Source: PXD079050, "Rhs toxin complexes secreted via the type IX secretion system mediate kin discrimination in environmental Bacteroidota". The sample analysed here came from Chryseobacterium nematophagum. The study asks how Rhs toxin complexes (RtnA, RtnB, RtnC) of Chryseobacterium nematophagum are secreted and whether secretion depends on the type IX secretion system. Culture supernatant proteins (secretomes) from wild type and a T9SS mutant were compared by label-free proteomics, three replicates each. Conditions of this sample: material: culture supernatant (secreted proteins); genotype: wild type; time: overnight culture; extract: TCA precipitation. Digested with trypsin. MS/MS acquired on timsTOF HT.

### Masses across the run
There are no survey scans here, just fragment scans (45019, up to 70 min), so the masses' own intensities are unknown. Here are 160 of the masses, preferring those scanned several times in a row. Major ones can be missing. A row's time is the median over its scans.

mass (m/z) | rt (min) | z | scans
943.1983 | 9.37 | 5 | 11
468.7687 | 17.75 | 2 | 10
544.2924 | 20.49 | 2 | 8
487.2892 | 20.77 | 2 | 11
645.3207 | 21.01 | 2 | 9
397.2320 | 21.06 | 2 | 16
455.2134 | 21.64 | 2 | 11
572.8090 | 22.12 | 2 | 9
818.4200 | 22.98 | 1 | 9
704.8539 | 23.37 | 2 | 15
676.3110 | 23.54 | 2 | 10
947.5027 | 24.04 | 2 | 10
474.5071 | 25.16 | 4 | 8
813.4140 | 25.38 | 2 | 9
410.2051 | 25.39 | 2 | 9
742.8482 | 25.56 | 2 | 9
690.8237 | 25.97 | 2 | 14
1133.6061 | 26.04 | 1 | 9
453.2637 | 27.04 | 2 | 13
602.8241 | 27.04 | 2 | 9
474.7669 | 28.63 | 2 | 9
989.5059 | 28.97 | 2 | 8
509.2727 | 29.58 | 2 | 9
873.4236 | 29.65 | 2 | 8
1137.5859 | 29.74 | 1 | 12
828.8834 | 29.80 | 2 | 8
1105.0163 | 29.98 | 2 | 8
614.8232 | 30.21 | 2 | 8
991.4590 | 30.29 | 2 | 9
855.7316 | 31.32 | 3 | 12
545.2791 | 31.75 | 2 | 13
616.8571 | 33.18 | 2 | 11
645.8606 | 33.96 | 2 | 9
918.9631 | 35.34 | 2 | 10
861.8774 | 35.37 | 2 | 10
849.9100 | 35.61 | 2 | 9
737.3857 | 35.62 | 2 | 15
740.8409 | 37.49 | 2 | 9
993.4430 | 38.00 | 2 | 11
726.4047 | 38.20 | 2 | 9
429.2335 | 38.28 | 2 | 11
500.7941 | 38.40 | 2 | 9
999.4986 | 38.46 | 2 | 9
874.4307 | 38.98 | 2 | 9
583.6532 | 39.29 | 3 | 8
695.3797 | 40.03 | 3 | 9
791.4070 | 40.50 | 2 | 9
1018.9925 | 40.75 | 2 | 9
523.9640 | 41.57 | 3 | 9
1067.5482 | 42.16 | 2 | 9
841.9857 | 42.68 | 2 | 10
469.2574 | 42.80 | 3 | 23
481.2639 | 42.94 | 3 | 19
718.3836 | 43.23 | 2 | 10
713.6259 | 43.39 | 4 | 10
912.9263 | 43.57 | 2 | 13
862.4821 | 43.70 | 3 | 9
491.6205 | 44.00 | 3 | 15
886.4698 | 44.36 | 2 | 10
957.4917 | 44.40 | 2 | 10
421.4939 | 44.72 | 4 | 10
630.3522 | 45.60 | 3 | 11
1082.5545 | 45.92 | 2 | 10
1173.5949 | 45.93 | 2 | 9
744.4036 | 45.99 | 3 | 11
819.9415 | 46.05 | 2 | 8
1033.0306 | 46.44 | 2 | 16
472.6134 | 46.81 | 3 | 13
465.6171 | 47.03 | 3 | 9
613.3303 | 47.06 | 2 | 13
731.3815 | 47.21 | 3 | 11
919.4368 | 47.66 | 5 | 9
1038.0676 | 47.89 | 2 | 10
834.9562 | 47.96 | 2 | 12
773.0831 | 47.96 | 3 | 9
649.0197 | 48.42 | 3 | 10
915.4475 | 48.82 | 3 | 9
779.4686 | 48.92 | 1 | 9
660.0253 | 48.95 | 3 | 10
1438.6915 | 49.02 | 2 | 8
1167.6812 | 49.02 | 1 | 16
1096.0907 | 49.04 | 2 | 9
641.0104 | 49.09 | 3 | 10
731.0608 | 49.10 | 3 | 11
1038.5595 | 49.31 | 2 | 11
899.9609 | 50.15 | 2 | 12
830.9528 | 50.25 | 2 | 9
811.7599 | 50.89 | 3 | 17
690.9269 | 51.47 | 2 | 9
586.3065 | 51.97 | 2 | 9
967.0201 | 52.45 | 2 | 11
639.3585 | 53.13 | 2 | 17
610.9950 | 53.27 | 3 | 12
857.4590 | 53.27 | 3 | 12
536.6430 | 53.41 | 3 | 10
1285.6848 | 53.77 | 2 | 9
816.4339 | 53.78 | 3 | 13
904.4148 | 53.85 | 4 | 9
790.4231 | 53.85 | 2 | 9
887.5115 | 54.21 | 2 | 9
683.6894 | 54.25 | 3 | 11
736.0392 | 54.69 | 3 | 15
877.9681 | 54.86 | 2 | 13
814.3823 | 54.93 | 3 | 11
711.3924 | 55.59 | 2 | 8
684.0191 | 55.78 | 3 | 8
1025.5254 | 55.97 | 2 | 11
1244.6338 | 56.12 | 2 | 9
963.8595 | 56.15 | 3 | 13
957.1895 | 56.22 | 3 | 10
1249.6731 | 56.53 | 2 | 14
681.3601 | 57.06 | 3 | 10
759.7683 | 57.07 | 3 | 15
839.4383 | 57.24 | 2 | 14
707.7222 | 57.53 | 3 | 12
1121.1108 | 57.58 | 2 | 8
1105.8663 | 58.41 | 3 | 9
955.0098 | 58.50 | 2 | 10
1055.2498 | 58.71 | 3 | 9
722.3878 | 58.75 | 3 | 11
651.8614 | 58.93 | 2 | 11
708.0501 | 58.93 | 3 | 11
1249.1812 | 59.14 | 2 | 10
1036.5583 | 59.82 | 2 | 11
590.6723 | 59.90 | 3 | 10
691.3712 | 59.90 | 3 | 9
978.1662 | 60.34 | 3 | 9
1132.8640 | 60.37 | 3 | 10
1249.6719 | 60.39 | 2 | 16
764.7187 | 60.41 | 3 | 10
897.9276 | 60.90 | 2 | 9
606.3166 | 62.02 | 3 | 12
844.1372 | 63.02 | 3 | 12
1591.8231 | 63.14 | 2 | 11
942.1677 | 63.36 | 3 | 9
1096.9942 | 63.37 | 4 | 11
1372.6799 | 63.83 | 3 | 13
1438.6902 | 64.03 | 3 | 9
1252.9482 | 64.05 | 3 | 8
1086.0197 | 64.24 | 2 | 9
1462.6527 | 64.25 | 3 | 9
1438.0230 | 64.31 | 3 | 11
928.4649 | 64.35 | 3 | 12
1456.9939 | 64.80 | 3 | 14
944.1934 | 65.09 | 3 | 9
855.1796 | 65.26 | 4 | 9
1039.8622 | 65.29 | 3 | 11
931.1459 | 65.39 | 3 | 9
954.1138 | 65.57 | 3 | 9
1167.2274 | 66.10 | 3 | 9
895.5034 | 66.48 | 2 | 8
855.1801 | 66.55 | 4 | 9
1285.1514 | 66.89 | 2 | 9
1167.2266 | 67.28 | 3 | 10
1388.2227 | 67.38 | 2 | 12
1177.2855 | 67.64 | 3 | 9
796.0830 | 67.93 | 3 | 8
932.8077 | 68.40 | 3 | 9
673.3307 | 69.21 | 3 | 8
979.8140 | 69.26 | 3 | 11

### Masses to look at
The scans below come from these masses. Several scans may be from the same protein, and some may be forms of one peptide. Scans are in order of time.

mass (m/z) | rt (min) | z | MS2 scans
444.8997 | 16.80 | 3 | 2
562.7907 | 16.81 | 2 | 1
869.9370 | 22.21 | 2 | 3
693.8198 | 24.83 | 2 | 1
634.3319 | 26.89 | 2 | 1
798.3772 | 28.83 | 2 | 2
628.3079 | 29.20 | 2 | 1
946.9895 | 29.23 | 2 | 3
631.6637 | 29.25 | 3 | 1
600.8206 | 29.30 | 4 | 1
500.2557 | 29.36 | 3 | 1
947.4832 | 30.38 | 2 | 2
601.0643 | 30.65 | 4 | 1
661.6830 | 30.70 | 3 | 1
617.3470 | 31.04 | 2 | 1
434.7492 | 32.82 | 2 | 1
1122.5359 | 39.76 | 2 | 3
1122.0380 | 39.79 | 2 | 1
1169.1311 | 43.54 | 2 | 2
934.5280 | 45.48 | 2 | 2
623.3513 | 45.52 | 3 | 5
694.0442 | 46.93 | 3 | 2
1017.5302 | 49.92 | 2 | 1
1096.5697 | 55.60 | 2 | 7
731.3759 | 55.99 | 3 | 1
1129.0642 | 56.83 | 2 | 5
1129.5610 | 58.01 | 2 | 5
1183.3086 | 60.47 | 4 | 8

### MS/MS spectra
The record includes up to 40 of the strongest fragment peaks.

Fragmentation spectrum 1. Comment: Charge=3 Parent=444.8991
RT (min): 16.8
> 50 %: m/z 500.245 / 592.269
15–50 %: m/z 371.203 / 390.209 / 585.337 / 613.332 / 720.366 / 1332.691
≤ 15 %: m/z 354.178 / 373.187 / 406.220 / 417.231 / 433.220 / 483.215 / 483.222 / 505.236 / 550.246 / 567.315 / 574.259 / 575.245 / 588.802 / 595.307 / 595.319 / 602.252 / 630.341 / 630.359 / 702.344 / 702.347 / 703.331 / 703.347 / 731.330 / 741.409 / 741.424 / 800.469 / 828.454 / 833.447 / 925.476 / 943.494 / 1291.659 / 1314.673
Shortlist:
  ALWELKEMNAK | very likely
Explained peaks: 592.269 [y5] | 500.245 [b4] | 1332.691 [precursor] | 613.332 [b5] | 720.366 [y6] | 585.337 [a5] | 371.203 [b3] | 574.259 [y5-H2O] | 741.424 [b6] | 703.347 [y6-NH3] | 575.245 [y5-NH3] | 702.347 [y6-H2O] | 595.319 [b5-H2O] | 417.231 [y7++] | 833.447 [y7]

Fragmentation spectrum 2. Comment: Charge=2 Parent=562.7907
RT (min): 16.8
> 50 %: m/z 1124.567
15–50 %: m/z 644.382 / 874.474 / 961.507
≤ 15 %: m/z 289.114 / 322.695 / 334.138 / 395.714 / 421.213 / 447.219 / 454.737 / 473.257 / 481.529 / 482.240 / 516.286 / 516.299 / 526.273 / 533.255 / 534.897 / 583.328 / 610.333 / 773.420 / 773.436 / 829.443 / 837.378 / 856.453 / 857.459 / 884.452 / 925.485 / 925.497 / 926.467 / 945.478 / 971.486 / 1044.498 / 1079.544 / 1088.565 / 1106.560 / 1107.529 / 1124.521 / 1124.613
Shortlist:
  YSTEKNNLR | toss-up
  YSTEKNNIR | toss-up
I/L variants: identical fragment masses.
Explained peaks (first sequence): 1124.567 [precursor] | 961.507 [y8] | 874.474 [y7] | 644.382 [y5] | 773.420 [y6] | 516.286 [y4] | 857.459 [y7-NH3] | 334.138 [b3-H2O] | 322.695 [y5++] | 856.453 [y7-H2O] | 837.378 [b7]

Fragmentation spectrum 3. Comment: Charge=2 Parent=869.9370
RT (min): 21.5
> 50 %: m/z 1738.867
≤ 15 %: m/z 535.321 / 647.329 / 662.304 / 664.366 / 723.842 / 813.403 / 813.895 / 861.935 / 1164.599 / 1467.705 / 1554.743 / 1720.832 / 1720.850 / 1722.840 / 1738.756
Shortlist:
  LASSSENSNGKQ(deam)FIQK | likely
  LASSSENSN(deam)GKQFIQK | long shot
  LASSSENSNGKQFIQ(deam)K | long shot
These differ only in where the modification sits.
Explained peaks (first sequence): 1738.867 [precursor] | 1554.743 [y14] | 1467.705 [y13] | 1164.599 [y10] | 535.321 [y4] | 664.366 [y5] | 647.329 [y11++] | 723.842 [b14-H2O++] | 813.403 [y15++]

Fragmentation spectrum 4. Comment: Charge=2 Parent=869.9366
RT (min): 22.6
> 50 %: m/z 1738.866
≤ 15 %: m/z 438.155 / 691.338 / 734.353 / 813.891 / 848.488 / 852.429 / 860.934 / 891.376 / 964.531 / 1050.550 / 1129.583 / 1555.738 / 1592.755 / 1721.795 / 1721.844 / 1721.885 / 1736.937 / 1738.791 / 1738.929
Shortlist:
  LASSSENSN(deam)GKQFIQK | very likely
Explained peaks: 891.376 [b9] | 860.934 [precursor-H2O++] | 734.353 [y13++] | 1592.755 [b15] | 848.488 [y7] | 1050.550 [y9]

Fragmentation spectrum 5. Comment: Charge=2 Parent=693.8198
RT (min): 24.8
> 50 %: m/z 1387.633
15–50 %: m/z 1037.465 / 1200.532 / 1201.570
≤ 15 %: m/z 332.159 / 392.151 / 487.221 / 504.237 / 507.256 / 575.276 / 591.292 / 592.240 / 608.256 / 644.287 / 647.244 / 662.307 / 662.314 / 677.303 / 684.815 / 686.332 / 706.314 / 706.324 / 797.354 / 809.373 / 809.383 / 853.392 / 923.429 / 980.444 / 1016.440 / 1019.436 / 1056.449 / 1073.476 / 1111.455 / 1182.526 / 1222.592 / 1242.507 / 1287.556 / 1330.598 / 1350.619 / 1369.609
Shortlist:
  VSYGGNFSANGEGK | near certain
Explained peaks: 1200.532 [y12] | 1037.465 [y11] | 662.307 [y7] | 644.287 [y13++] | 980.444 [y10] | 575.276 [y6] | 809.383 [y8] | 1182.526 [y12-H2O] | 1287.556 [y13] | 504.237 [y5] | 923.429 [y9] | 684.815 [precursor-H2O++] | 1019.436 [y11-H2O] | 332.159 [b3-H2O] | 487.221 [y5-NH3]

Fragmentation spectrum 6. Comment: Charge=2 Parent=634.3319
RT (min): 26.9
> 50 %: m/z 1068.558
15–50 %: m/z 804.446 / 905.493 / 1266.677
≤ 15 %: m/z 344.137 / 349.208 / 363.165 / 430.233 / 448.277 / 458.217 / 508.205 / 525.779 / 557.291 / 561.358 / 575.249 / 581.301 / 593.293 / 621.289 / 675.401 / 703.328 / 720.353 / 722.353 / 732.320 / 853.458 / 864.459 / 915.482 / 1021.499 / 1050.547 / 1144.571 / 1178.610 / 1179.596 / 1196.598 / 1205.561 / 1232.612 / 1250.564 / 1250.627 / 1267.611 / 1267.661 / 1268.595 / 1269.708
Shortlist:
  AQYTENIVTTK | near certain
Explained peaks: 1068.558 [y9] | 905.493 [y8] | 804.446 [y7] | 448.277 [y4] | 675.401 [y6] | 1178.610 [y10-H2O] | 349.208 [y3] | 1179.596 [y10-NH3] | 363.165 [b3] | 561.358 [y5] | 1050.547 [y9-H2O] | 525.779 [y9-H2O++] | 508.205 [internal YTEN] | 575.249 [b5-H2O]

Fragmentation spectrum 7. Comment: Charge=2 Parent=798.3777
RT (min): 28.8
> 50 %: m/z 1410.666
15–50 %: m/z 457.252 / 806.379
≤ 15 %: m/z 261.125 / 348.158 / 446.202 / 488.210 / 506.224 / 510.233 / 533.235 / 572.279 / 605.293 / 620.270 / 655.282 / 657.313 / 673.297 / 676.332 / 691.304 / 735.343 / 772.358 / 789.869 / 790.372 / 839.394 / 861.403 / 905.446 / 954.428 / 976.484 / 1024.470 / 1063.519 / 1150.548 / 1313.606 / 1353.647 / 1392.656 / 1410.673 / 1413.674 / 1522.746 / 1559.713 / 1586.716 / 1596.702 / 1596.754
Shortlist:
  GQPYSSAVAYDPQGR | near certain
Explained peaks: 1410.666 [y13] | 806.379 [y7] | 457.252 [y4] | 1150.548 [y11] | 790.372 [b8] | 735.343 [y6] | 572.279 [y5] | 905.446 [y8] | 1063.519 [y10] | 976.484 [y9] | 1392.656 [y13-H2O] | 605.293 [internal PYSSAV] | 691.304 [b7] | 789.869 [precursor-NH3++] | 506.224 [internal PYSSA] | 533.235 [b5] | 861.403 [b9] | 673.297 [b7-H2O] | 348.158 [internal PYS] | 446.202 [b4] | 657.313 [y12++] | 620.270 [b6] | 772.358 [b8-H2O] | 1024.470 [b10] | 1313.606 [y12] | 261.125 [internal PY]

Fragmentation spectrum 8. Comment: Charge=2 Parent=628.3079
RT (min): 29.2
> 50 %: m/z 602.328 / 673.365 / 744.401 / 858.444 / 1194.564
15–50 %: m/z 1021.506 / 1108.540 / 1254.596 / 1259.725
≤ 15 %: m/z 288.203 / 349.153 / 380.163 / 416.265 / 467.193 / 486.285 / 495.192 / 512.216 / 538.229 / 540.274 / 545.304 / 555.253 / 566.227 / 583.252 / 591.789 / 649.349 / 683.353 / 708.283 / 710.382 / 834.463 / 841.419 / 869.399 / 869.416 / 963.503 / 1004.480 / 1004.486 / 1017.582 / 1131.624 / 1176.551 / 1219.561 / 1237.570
Shortlist:
  FSYNAAGEQIR | near certain
Explained peaks: 673.365 [y6] | 602.328 [y5] | 858.444 [y8] | 744.401 [y7] | 1021.506 [y9] | 1108.540 [y10] | 841.419 [y8-NH3] | 583.252 [b5] | 545.304 [y4] | 512.216 [b4] | 566.227 [b5-NH3] | 380.163 [b3-H2O] | 416.265 [y3] | 1004.480 [y9-NH3] | 495.192 [b4-NH3] | 288.203 [y2] | 555.253 [a5] | 349.153 [internal YNA]

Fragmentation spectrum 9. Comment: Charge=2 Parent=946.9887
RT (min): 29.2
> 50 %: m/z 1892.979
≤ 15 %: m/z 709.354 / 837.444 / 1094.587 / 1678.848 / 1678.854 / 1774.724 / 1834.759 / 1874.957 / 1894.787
Shortlist:
  ITQNDQVGSIKFENATK | very likely
Explained peaks: 1892.979 [precursor] | 709.354 [y6] | 1678.848 [y15] | 1094.587 [y10] | 837.444 [y7]

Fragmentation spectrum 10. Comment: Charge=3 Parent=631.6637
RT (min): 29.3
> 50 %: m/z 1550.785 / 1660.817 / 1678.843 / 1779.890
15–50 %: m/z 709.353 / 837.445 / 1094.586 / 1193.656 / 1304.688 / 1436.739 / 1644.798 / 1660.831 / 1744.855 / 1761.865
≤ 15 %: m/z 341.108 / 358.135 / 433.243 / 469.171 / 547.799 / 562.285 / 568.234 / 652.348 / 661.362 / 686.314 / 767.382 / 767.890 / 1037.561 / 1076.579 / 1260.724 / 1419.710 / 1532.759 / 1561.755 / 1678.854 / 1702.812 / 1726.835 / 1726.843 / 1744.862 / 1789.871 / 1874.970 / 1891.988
The same neutral mass as scan 9, at another charge and at about the same time. Shared peaks include that scan's y6, y7, y10 and y15.
Shortlist:
  ITQNDQVGSIKFENATK | near certain
Explained peaks: 1779.890 [y16] | 1550.785 [y14] | 1678.843 [y15] | 1094.586 [y10] | 1761.865 [y16-H2O] | 1436.739 [y13] | 837.445 [y7] | 709.353 [y6] | 1193.656 [y11] | 1660.831 [y15-H2O] | 1304.688 [y12-NH3] | 1419.710 [y13-NH3] | 547.799 [y10++] | 358.135 [internal QND] | 767.890 [y14-NH3++ iso1] | 1037.561 [y9] | 661.362 [y12++] | 767.382 [y14-NH3++] | 1076.579 [y10-H2O] | 562.285 [y5] | 433.243 [y4]

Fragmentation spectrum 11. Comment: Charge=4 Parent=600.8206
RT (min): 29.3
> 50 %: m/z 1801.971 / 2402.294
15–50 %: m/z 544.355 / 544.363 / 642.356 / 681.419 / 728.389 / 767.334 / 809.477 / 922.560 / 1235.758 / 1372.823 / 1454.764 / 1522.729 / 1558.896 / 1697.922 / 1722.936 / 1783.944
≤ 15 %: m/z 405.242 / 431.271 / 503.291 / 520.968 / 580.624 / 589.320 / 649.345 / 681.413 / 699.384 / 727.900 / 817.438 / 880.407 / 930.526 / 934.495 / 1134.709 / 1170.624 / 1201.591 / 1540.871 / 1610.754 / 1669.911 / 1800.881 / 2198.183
Shortlist:
  TTSKTQDALGNIVHSTDKGGTIR | very likely
Explained peaks: 1454.764 [y14] | 642.356 [y12++] | 934.495 [y9] | 503.291 [y5] | 1170.624 [y11] | 727.900 [y14++] | 2198.183 [y21] | 699.384 [y13++]

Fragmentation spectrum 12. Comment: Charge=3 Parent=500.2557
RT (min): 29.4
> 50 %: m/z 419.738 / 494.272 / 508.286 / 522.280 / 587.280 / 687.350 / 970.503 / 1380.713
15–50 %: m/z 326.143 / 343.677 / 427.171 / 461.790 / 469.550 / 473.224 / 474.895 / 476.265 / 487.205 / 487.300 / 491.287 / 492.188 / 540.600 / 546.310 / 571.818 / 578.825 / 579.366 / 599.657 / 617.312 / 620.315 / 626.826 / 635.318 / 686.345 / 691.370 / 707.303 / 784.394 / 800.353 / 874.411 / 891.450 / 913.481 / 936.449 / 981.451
Shortlist:
  TQDALGNIVHSTDK | very likely
Explained peaks: 587.280 [y5] | 970.503 [y9] | 686.345 [y6] | 343.677 [y6++] | 635.318 [y12++] | 913.481 [y8]

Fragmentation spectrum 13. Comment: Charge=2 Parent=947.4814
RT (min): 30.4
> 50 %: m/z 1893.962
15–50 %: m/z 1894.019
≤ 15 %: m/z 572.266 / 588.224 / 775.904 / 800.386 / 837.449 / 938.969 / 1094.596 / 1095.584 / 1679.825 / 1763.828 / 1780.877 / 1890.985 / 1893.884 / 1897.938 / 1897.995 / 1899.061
Against scan 10, this peptide measures about 0.98 Da heavier. Recurring here: scan 10's y7 and y10. Moved by the same mass: scan 10's y15 to 1679.825, y16 to 1780.877.
Shortlist:
  ITQNDQ(deam)VGSIKFENATK | likely
  ITQ(deam)NDQVGSIKFENATK | long shot
These differ only in where the modification sits.
Explained peaks (first sequence): 1893.962 [precursor] | 938.969 [precursor-NH3++] | 1679.825 [y15] | 800.386 [b7] | 572.266 [b5] | 1094.596 [y10] | 1780.877 [y16] | 837.449 [y7] | 1763.828 [y16-NH3]

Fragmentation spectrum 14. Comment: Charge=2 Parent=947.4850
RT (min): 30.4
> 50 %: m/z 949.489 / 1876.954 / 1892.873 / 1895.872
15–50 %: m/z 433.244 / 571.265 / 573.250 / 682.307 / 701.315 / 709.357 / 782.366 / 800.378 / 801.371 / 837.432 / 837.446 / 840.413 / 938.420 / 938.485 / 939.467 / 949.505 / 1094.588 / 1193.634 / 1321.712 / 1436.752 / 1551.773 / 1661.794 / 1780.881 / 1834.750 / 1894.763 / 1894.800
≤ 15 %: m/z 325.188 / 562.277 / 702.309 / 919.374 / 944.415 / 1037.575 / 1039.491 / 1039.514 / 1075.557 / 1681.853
Relative to scan 10, the neutral mass is about 0.99 Da heavier. The peaks in common include scan 10's y4, y5, y6, y7, y9, y10, y11 and y13. Moved by the same mass: that scan's y14 to 1551.773, y16 to 1780.881.
Shortlist:
  ITQN(deam)DQVGSIKFENATK | near certain
Explained peaks: 1551.773 [y14] | 1780.881 [y16] | 1094.588 [y10] | 433.244 [y4] | 837.446 [y7] | 938.485 [precursor-H2O++] | 840.413 [y15++] | 573.250 [b5] | 709.357 [y6] | 800.378 [b7] | 1321.712 [y12] | 1436.752 [y13] | 701.315 [b6] | 1661.794 [y15-H2O] | 782.366 [b7-H2O] | 1193.634 [y11] | 944.415 [b9] | 325.188 [b3-H2O] | 1039.514 [b10-H2O] | 562.277 [y5] | 1037.575 [y9]

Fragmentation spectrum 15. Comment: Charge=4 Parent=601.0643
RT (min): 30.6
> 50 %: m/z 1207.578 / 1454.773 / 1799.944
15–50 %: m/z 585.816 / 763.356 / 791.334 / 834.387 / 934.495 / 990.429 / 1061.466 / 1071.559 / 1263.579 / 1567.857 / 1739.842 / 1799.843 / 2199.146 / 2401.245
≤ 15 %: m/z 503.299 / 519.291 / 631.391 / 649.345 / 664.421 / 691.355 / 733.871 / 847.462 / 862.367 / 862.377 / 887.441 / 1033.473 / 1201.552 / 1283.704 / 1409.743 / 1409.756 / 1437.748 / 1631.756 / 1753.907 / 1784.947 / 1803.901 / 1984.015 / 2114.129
Against scan 11, the neutral mass is about 0.97 Da heavier. Recurring here: scan 11's y5, y9 and y14. Shifted by that mass: scan 11's y21 to 2199.146.
Shortlist:
  TTSKTQ(deam)DALGNIVHSTDKGGTIR | very likely
Explained peaks: 1454.773 [y14] | 1071.559 [y10] | 834.387 [b8] | 2401.245 [precursor] | 934.495 [y9] | 763.356 [b7] | 1567.857 [y15] | 585.816 [y11++] | 2199.146 [y21] | 847.462 [y8] | 1283.704 [y12] | 631.391 [y6] | 503.299 [y5] | 1437.748 [y14-NH3] | 1984.015 [y19] | 1753.907 [y17]

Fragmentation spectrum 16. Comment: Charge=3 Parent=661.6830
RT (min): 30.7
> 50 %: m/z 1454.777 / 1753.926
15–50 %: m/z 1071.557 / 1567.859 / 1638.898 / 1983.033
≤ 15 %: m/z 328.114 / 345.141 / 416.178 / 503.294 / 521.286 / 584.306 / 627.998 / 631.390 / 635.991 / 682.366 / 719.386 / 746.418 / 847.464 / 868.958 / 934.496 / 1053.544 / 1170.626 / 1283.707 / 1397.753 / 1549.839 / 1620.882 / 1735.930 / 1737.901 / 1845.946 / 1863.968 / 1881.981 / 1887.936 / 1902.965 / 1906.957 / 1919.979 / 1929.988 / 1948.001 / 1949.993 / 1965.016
Compared with scan 11, this peptide measures about 417.23 Da lighter. Recurring here: that scan's y5, y9, y11 and y14.
Shortlist:
  TQDALGNIVHSTDKGGTIR | near certain
Explained peaks: 1753.926 [y17] | 1454.777 [y14] | 1567.859 [y15] | 1638.898 [y16] | 1071.557 [y10] | 1983.033 [precursor] | 1863.968 [y18-H2O] | 934.496 [y9] | 1170.626 [y11] | 1397.753 [y13] | 345.141 [b3] | 631.390 [y6] | 1881.981 [y18] | 416.178 [b4] | 1283.707 [y12] | 847.464 [y8] | 1549.839 [y15-H2O] | 503.294 [y5] | 868.958 [y17-NH3++] | 1620.882 [y16-H2O] | 1053.544 [y10-H2O] | 746.418 [y7] | 627.998 [y18+++] | 328.114 [b3-NH3]

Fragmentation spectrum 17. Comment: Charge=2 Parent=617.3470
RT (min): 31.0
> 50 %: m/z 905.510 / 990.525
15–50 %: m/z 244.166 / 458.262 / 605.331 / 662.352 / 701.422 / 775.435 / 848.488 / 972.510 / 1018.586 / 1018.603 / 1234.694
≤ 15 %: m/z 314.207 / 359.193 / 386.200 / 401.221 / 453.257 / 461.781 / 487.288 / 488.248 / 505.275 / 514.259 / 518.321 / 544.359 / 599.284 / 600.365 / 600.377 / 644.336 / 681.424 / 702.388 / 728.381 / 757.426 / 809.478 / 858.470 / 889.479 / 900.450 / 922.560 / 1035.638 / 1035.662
Shortlist:
  TNLGFTIKDPK | near certain
Explained peaks: 990.525 [b9] | 905.510 [y8] | 701.422 [y6] | 458.262 [internal TIKD] | 244.166 [y2] | 972.510 [b9-H2O] | 848.488 [y7] | 1018.586 [y9] | 487.288 [y4] | 600.377 [y5] | 858.470 [b8-NH3] | 386.200 [b4] | 359.193 [y3] | 453.257 [y8++]

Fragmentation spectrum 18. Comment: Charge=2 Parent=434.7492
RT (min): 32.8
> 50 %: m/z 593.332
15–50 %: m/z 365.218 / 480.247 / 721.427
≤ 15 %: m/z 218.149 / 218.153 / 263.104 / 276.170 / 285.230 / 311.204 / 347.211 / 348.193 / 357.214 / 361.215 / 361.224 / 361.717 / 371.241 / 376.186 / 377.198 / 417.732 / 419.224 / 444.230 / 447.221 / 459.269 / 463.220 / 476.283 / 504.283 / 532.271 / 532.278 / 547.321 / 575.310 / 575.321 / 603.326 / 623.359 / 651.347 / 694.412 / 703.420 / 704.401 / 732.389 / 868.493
Shortlist:
  FKLDFAK | near certain
Explained peaks: 593.332 [y5] | 721.427 [y6] | 365.218 [y3] | 480.247 [y4] | 575.321 [y5-H2O] | 376.186 [internal LDF] | 704.401 [y6-NH3] | 868.493 [precursor] | 504.283 [b4] | 447.221 [internal LDFA] | 276.170 [b2] | 703.420 [y6-H2O] | 361.215 [y6++] | 476.283 [a4] | 218.149 [y2] | 348.193 [y3-NH3] | 463.220 [y4-NH3] | 651.347 [b5] | 263.104 [internal DF] | 357.214 [internal KLD] | 371.241 [b3-H2O]

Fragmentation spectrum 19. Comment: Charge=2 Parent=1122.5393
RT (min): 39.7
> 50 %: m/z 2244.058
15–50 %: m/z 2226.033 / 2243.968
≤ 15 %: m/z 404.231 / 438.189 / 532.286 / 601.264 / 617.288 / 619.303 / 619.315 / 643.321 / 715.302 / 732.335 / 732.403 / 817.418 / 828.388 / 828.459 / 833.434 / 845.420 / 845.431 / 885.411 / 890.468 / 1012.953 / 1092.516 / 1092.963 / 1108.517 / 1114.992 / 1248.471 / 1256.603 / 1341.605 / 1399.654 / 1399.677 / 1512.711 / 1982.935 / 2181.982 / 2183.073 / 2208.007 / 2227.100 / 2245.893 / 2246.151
Shortlist:
  FNNIENIGSYSN(deam)GTLSQATGR | very likely
Explained peaks: 2244.058 [precursor] | 845.420 [b7] | 828.388 [b7-NH3] | 1399.654 [y14] | 890.468 [y9] | 732.335 [b6] | 1092.516 [y11] | 619.315 [y6] | 601.264 [b5-NH3] | 1982.935 [y19] | 715.302 [b6-NH3] | 732.403 [y7] | 885.411 [b8-NH3] | 532.286 [y5] | 1512.711 [y15] | 619.303 [y12-H2O++] | 817.418 [a7] | 404.231 [y4] | 833.434 [y8]

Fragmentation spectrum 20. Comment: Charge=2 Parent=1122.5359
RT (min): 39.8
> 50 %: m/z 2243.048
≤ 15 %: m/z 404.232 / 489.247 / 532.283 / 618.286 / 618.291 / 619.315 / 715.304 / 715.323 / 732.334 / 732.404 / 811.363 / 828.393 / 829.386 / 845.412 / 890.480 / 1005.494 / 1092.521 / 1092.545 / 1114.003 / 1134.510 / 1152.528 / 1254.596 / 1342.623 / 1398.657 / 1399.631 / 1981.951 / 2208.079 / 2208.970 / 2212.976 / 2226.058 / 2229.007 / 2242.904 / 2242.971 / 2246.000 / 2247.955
The same precursor as scan 19 and at about the same time. Shared peaks include that scan's b7, y4, y5, y6, y7, y9, y11 and y14.
Shortlist:
  FNNIENIGSYSN(deam)GTLSQATGR | near certain
Explained peaks: 1399.631 [y14] | 845.412 [b7] | 732.334 [b6] | 489.247 [b4] | 619.315 [y6] | 715.304 [b6-NH3] | 618.286 [b5] | 1005.494 [y10] | 1114.003 [precursor-NH3++] | 732.404 [y7] | 404.232 [y4] | 828.393 [b7-NH3] | 532.283 [y5] | 890.480 [y9] | 1134.510 [b10-H2O] | 1092.521 [y11] | 1152.528 [b10] | 1342.623 [y13]

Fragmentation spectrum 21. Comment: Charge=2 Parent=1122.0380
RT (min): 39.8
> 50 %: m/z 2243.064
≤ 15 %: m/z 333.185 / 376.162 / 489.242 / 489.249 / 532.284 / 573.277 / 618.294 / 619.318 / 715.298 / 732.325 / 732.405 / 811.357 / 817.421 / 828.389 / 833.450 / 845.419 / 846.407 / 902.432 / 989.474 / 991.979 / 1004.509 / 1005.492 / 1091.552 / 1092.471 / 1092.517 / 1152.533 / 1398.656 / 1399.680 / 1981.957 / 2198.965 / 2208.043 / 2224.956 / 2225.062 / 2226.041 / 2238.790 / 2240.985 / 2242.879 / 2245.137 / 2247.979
Compared with scan 20, this peptide measures about 1.00 Da lighter. Recurring here: scan 20's b4, b5, b6, b7, b10, y5, y6 and y7. Moved by the same mass: scan 20's y10 to 1004.509, y14 to 1398.656.
Shortlist:
  FNNIENIGSYSNGTLSQATGR | near certain
Explained peaks: 2243.064 [precursor] | 845.419 [b7] | 1398.656 [y14] | 828.389 [b7-NH3] | 619.318 [y6] | 1091.552 [y11] | 532.284 [y5] | 715.298 [b6-NH3] | 732.325 [b6] | 1981.957 [y19] | 376.162 [b3] | 489.242 [b4] | 333.185 [y3] | 833.450 [y8] | 1004.509 [y10] | 1152.533 [b10] | 989.474 [b9] | 618.294 [b5] | 902.432 [b8] | 732.405 [y7] | 817.421 [a7]

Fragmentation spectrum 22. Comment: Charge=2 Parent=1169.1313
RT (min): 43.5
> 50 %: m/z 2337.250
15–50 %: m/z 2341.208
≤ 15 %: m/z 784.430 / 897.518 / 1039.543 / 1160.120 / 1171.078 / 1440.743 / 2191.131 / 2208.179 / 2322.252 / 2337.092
Shortlist:
  EKHILYIGGTPYESNIVYLK | very likely
Explained peaks: 2337.250 [precursor] | 897.518 [b7] | 1160.120 [precursor-H2O++] | 1440.743 [y13] | 1039.543 [b18++] | 2191.131 [b19] | 2208.179 [y19] | 784.430 [b6]

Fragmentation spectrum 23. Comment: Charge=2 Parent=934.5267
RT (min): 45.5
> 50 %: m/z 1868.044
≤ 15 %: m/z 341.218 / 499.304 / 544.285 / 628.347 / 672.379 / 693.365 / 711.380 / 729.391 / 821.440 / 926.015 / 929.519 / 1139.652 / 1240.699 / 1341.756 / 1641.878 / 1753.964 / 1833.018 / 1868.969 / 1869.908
Shortlist:
  LINWTTPLSGIKPSANR | near certain
Explained peaks: 1868.044 [precursor] | 1139.652 [y11] | 1641.878 [y15] | 544.285 [y5] | 1240.699 [y12] | 926.015 [precursor-NH3++] | 711.380 [b6-H2O] | 821.440 [y15++] | 672.379 [y6] | 1341.756 [y13] | 628.347 [b5] | 341.218 [b3] | 929.519 [y9] | 729.391 [b6]

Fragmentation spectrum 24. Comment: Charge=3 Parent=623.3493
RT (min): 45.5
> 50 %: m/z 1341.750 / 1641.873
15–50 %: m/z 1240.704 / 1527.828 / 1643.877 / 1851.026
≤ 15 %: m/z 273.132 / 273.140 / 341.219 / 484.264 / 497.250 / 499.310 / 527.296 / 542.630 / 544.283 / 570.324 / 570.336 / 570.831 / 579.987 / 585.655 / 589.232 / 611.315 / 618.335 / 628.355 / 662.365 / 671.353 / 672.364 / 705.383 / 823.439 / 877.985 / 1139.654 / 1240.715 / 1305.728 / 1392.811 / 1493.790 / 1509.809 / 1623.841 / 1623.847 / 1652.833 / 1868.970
Same neutral mass as scan 23, in a different charge state and at about the same time. The peaks in common include scan 23's b3, y5, y11, y12, y13 and y15.
Shortlist:
  LINWTTPLSGIKPSANR | very likely
Explained peaks: 1641.873 [y15] | 1341.750 [y13] | 1527.828 [y14] | 1240.704 [y12] | 570.336 [y11++] | 877.985 [y16++] | 341.219 [b3] | 544.283 [y5] | 1509.809 [y14-H2O] | 1139.654 [y11] | 585.655 [y16+++] | 527.296 [b4] | 611.315 [b5-NH3]

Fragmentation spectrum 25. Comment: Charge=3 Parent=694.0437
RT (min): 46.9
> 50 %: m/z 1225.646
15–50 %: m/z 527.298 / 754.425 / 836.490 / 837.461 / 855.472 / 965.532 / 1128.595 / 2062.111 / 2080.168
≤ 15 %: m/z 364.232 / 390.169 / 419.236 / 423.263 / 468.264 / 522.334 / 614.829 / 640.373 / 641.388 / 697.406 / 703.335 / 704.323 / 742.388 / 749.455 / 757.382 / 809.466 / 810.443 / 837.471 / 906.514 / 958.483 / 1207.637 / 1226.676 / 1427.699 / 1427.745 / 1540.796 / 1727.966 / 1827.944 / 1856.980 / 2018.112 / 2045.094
Shortlist:
  HILYIGGTPYESNIVYLK | near certain
Explained peaks: 1225.646 [y10] | 754.425 [b7] | 527.298 [b4] | 965.532 [y8] | 855.472 [b8] | 836.490 [y7] | 1128.595 [y9] | 837.461 [b8-H2O] | 697.406 [b6] | 423.263 [y3] | 1207.637 [y10-H2O] | 522.334 [y4] | 364.232 [b3] | 390.169 [internal PYE] | 749.455 [y6] | 1540.796 [b14-H2O] | 419.236 [b8-H2O++] | 704.323 [internal PYESNI] | 1427.699 [b13-H2O]

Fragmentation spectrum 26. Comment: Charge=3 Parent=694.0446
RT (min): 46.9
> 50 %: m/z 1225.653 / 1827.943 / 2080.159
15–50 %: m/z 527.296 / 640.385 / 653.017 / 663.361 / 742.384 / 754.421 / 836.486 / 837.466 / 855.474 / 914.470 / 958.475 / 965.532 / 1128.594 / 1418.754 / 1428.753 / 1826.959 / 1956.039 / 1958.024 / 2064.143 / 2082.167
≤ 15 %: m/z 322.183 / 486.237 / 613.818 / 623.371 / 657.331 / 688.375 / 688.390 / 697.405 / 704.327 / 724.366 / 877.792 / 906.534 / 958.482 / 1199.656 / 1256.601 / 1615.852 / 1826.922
Same precursor as scan 25 and at about the same time. Shared peaks include that scan's b4, b6, b7, b8, y7, y8, y9 and y10.
Shortlist:
  HILYIGGTPYESNIVYLK | very likely
Explained peaks: 1225.653 [y10] | 965.532 [y8] | 640.385 [b5] | 527.296 [b4] | 837.466 [b8-H2O] | 836.486 [y7] | 855.474 [b8] | 754.421 [b7] | 1128.594 [y9] | 697.405 [b6] | 657.331 [b12-H2O++] | 688.375 [precursor-NH3+++] | 613.818 [b11-H2O++] | 704.327 [internal PYESNI]

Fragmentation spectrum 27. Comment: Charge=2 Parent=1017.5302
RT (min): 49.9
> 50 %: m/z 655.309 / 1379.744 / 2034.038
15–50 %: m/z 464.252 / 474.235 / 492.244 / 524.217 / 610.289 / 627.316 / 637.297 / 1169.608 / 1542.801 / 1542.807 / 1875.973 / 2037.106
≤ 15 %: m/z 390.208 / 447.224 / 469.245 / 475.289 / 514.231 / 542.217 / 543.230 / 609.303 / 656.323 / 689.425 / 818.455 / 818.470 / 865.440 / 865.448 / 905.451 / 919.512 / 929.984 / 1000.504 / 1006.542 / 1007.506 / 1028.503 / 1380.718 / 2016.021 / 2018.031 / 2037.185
Shortlist:
  SAIGYYPIYSTETILQSK | near certain
Explained peaks: 1379.744 [y12] | 2034.038 [precursor] | 655.309 [b6] | 627.316 [a6] | 637.297 [b6-H2O] | 492.244 [b5] | 1542.807 [y13] | 1875.973 [y16] | 474.235 [b5-H2O] | 464.252 [a5] | 1169.608 [y10] | 1006.542 [y9] | 919.512 [y8] | 818.455 [y7] | 475.289 [y4] | 865.448 [b8] | 1028.503 [b9] | 689.425 [y6] | 929.984 [y16-NH3++]

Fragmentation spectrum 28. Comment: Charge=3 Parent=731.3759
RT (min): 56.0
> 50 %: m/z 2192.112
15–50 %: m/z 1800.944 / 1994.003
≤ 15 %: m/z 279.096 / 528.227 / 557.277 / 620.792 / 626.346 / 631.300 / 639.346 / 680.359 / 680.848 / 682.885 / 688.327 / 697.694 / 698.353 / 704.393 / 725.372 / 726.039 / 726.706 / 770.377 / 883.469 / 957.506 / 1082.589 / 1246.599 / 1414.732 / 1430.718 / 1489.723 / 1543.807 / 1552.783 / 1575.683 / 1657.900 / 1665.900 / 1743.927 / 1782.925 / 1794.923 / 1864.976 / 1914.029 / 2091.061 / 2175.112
Shortlist:
  DYLGSILAISDEAGNKLEQR | very likely
Explained peaks: 2192.112 [precursor] | 1800.944 [y17] | 1543.807 [y14] | 1914.029 [y18] | 1430.718 [y13] | 1743.927 [y16] | 1246.599 [y11] | 1782.925 [y17-H2O] | 725.372 [precursor-H2O+++] | 957.506 [y18++] | 680.359 [y12++] | 631.300 [b6-H2O] | 279.096 [b2]

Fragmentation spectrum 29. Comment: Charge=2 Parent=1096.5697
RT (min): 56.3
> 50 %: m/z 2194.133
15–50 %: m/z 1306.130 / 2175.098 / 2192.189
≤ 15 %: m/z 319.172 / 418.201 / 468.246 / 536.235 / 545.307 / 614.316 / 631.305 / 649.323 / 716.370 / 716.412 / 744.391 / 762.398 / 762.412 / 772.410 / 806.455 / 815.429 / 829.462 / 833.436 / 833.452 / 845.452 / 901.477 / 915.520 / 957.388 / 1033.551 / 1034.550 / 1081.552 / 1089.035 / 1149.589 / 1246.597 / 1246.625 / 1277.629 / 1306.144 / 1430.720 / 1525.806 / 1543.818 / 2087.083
The same neutral mass as scan 28, at another charge and at about the same time. Shared peaks include that scan's y11, y13 and y14.
Shortlist:
  DYLGSILAISDEAGNKLEQR | very likely
Explained peaks: 1246.597 [y11] | 833.436 [b8] | 649.323 [b6] | 545.307 [y4] | 1543.818 [y14] | 631.305 [b6-H2O] | 762.398 [b7] | 1525.806 [y14-H2O] | 1430.720 [y13] | 744.391 [b7-H2O] | 815.429 [b8-H2O] | 536.235 [b5] | 1034.550 [b10 iso1] | 1277.629 [b12] | 1033.551 [b10] | 772.410 [y14++]

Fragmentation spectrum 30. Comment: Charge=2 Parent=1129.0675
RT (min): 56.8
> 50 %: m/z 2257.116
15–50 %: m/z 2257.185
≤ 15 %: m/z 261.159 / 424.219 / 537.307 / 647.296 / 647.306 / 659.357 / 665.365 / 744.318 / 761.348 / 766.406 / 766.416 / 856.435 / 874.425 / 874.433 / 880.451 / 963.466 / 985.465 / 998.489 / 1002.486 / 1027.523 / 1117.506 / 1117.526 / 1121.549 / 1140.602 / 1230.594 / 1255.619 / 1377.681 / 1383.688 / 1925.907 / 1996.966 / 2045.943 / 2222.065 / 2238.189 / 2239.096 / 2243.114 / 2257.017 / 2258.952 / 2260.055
Shortlist:
  FLAADENIQDIFNTQIYNK | near certain
Explained peaks: 2257.116 [precursor] | 1383.688 [y11] | 1027.523 [y8] | 424.219 [y3] | 880.451 [y7] | 537.307 [y4] | 874.433 [b8] | 766.406 [y6] | 1255.619 [y10] | 1230.594 [b11] | 761.348 [b7] | 1996.966 [b17] | 744.318 [b7-NH3] | 1377.681 [b12] | 1925.907 [y16] | 1117.506 [b10] | 261.159 [b2] | 647.306 [b6] | 665.365 [y5] | 1140.602 [y9] | 856.435 [b8-H2O] | 985.465 [b9-NH3] | 963.466 [y16++] | 1002.486 [b9]

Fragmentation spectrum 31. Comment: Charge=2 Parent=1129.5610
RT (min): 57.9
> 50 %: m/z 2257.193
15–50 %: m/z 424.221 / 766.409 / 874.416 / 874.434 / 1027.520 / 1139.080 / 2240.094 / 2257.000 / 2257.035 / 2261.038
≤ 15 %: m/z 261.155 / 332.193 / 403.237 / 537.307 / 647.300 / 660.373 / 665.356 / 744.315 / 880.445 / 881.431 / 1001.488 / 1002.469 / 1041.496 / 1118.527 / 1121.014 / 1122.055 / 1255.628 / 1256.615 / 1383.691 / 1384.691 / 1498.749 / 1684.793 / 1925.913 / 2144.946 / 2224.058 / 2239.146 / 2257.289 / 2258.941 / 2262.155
Shortlist:
  FLAADENIQDIFNTQIYNK isolated at M+1 | very likely
Explained peaks: 1027.520 [y8] | 424.221 [y3] | 766.409 [y6] | 874.434 [b8] | 880.445 [y7] | 1384.691 [y11 iso1] | 665.356 [y5] | 1255.628 [y10] | 537.307 [y4] | 647.300 [b6] | 1002.469 [b9] | 1925.913 [y16] | 261.155 [b2] | 332.193 [b3] | 1383.691 [y11] | 403.237 [b4] | 744.315 [b7-NH3]

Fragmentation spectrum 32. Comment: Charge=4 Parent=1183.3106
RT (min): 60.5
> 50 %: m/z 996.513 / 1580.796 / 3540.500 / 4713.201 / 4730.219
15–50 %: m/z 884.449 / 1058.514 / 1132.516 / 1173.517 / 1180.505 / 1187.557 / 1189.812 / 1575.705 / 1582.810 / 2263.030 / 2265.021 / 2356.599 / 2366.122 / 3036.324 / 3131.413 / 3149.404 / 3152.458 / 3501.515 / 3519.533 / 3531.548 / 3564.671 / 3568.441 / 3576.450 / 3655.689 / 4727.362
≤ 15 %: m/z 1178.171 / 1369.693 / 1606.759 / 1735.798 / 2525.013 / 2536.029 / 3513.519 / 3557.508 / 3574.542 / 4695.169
Shortlist: no confident match

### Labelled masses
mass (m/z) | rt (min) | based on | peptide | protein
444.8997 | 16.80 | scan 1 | ALWELKEMNAK | Teneurin-like YD-shell domain-containing protein (A0A3M7LBY0)
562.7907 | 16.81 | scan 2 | YSTEKNNLR (I or L uncertain) | RHS repeat protein (A0A3M7LB16)
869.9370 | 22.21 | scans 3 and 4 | LASSSENSN(deam)GKQFIQK | Teneurin-like YD-shell domain-containing protein (A0A3M7LBY0)
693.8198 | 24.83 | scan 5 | VSYGGNFSANGEGK | Teneurin-like YD-shell domain-containing protein (A0A3M7LBY0)
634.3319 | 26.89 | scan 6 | AQYTENIVTTK | Teneurin-like YD-shell domain-containing protein (A0A3M7LBY0)
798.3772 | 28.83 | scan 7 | GQPYSSAVAYDPQGR | Teneurin-like YD-shell domain-containing protein (A0A3M7LBY0)
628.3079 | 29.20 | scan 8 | FSYNAAGEQIR | Teneurin-like YD-shell domain-containing protein (A0A3M7LBY0)
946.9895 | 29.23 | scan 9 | ITQNDQVGSIKFENATK | Teneurin-like YD-shell domain-containing protein (A0A3M7LBY0)
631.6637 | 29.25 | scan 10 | ITQNDQVGSIKFENATK | Teneurin-like YD-shell domain-containing protein (A0A3M7LBY0)
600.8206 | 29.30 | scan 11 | TTSKTQDALGNIVHSTDKGGTIR | Teneurin-like YD-shell domain-containing protein (A0A3M7LBY0)
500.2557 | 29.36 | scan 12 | TQDALGNIVHSTDK | Teneurin-like YD-shell domain-containing protein (A0A3M7LBY0)
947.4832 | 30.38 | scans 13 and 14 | ITQN(deam)DQVGSIKFENATK | Teneurin-like YD-shell domain-containing protein (A0A3M7LBY0)
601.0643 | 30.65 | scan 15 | TTSKTQ(deam)DALGNIVHSTDKGGTIR | Teneurin-like YD-shell domain-containing protein (A0A3M7LBY0)
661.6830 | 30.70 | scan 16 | TQDALGNIVHSTDKGGTIR | Teneurin-like YD-shell domain-containing protein (A0A3M7LBY0)
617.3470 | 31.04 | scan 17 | TNLGFTIKDPK | RHS repeat protein (A0A3M7LB16)
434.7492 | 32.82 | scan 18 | FKLDFAK | RHS repeat protein (A0A3M7LB16)
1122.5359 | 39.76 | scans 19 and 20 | FNNIENIGSYSN(deam)GTLSQATGR | RHS repeat protein (A0A3M7LB16)
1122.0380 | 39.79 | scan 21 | FNNIENIGSYSNGTLSQATGR | RHS repeat protein (A0A3M7LB16)
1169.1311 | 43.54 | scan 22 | EKHILYIGGTPYESNIVYLK | Teneurin-like YD-shell domain-containing protein (A0A3M7LBY0)
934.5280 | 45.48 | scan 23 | LINWTTPLSGIKPSANR | Teneurin-like YD-shell domain-containing protein (A0A3M7LBY0)
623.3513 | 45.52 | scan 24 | LINWTTPLSGIKPSANR | Teneurin-like YD-shell domain-containing protein (A0A3M7LBY0)
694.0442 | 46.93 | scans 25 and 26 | HILYIGGTPYESNIVYLK | Teneurin-like YD-shell domain-containing protein (A0A3M7LBY0)
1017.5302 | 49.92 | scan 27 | SAIGYYPIYSTETILQSK | RHS repeat protein (A0A3M7LB16)
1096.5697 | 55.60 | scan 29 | DYLGSILAISDEAGNKLEQR | Teneurin-like YD-shell domain-containing protein (A0A3M7LBY0)
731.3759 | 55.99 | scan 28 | DYLGSILAISDEAGNKLEQR | Teneurin-like YD-shell domain-containing protein (A0A3M7LBY0)
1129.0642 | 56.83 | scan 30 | FLAADENIQDIFNTQIYNK | Teneurin-like YD-shell domain-containing protein (A0A3M7LBY0)
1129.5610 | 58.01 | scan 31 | FLAADENIQDIFNTQIYNK isolated at M+1 | Teneurin-like YD-shell domain-containing protein (A0A3M7LBY0)
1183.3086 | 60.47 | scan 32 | unknown | -

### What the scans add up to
- Scans 1, 3, 4, 5, 6, 7, 8, 9, 10, 11, 12, 13, 14, 15, 16, 22, 23, 24, 25, 26, 28, 29, 30 and 31: 15 peptides of Teneurin-like YD-shell domain-containing protein (D1632_10710, A0A3M7LBY0). These scans cover residues 640-684, 770-800, 850-860, 933-949, 958-974, 1030-1043, 1065-1084, 1099-1118 and 1182-1200 of its 1336 residues.
- Scans 2, 17, 18, 19, 20, 21 and 27: 5 peptides of RHS repeat protein (D1632_14120, A0A3M7LB16). These scans cover residues 126-132, 234-244, 250-270, 748-765 and 809-817 of its 1016 residues.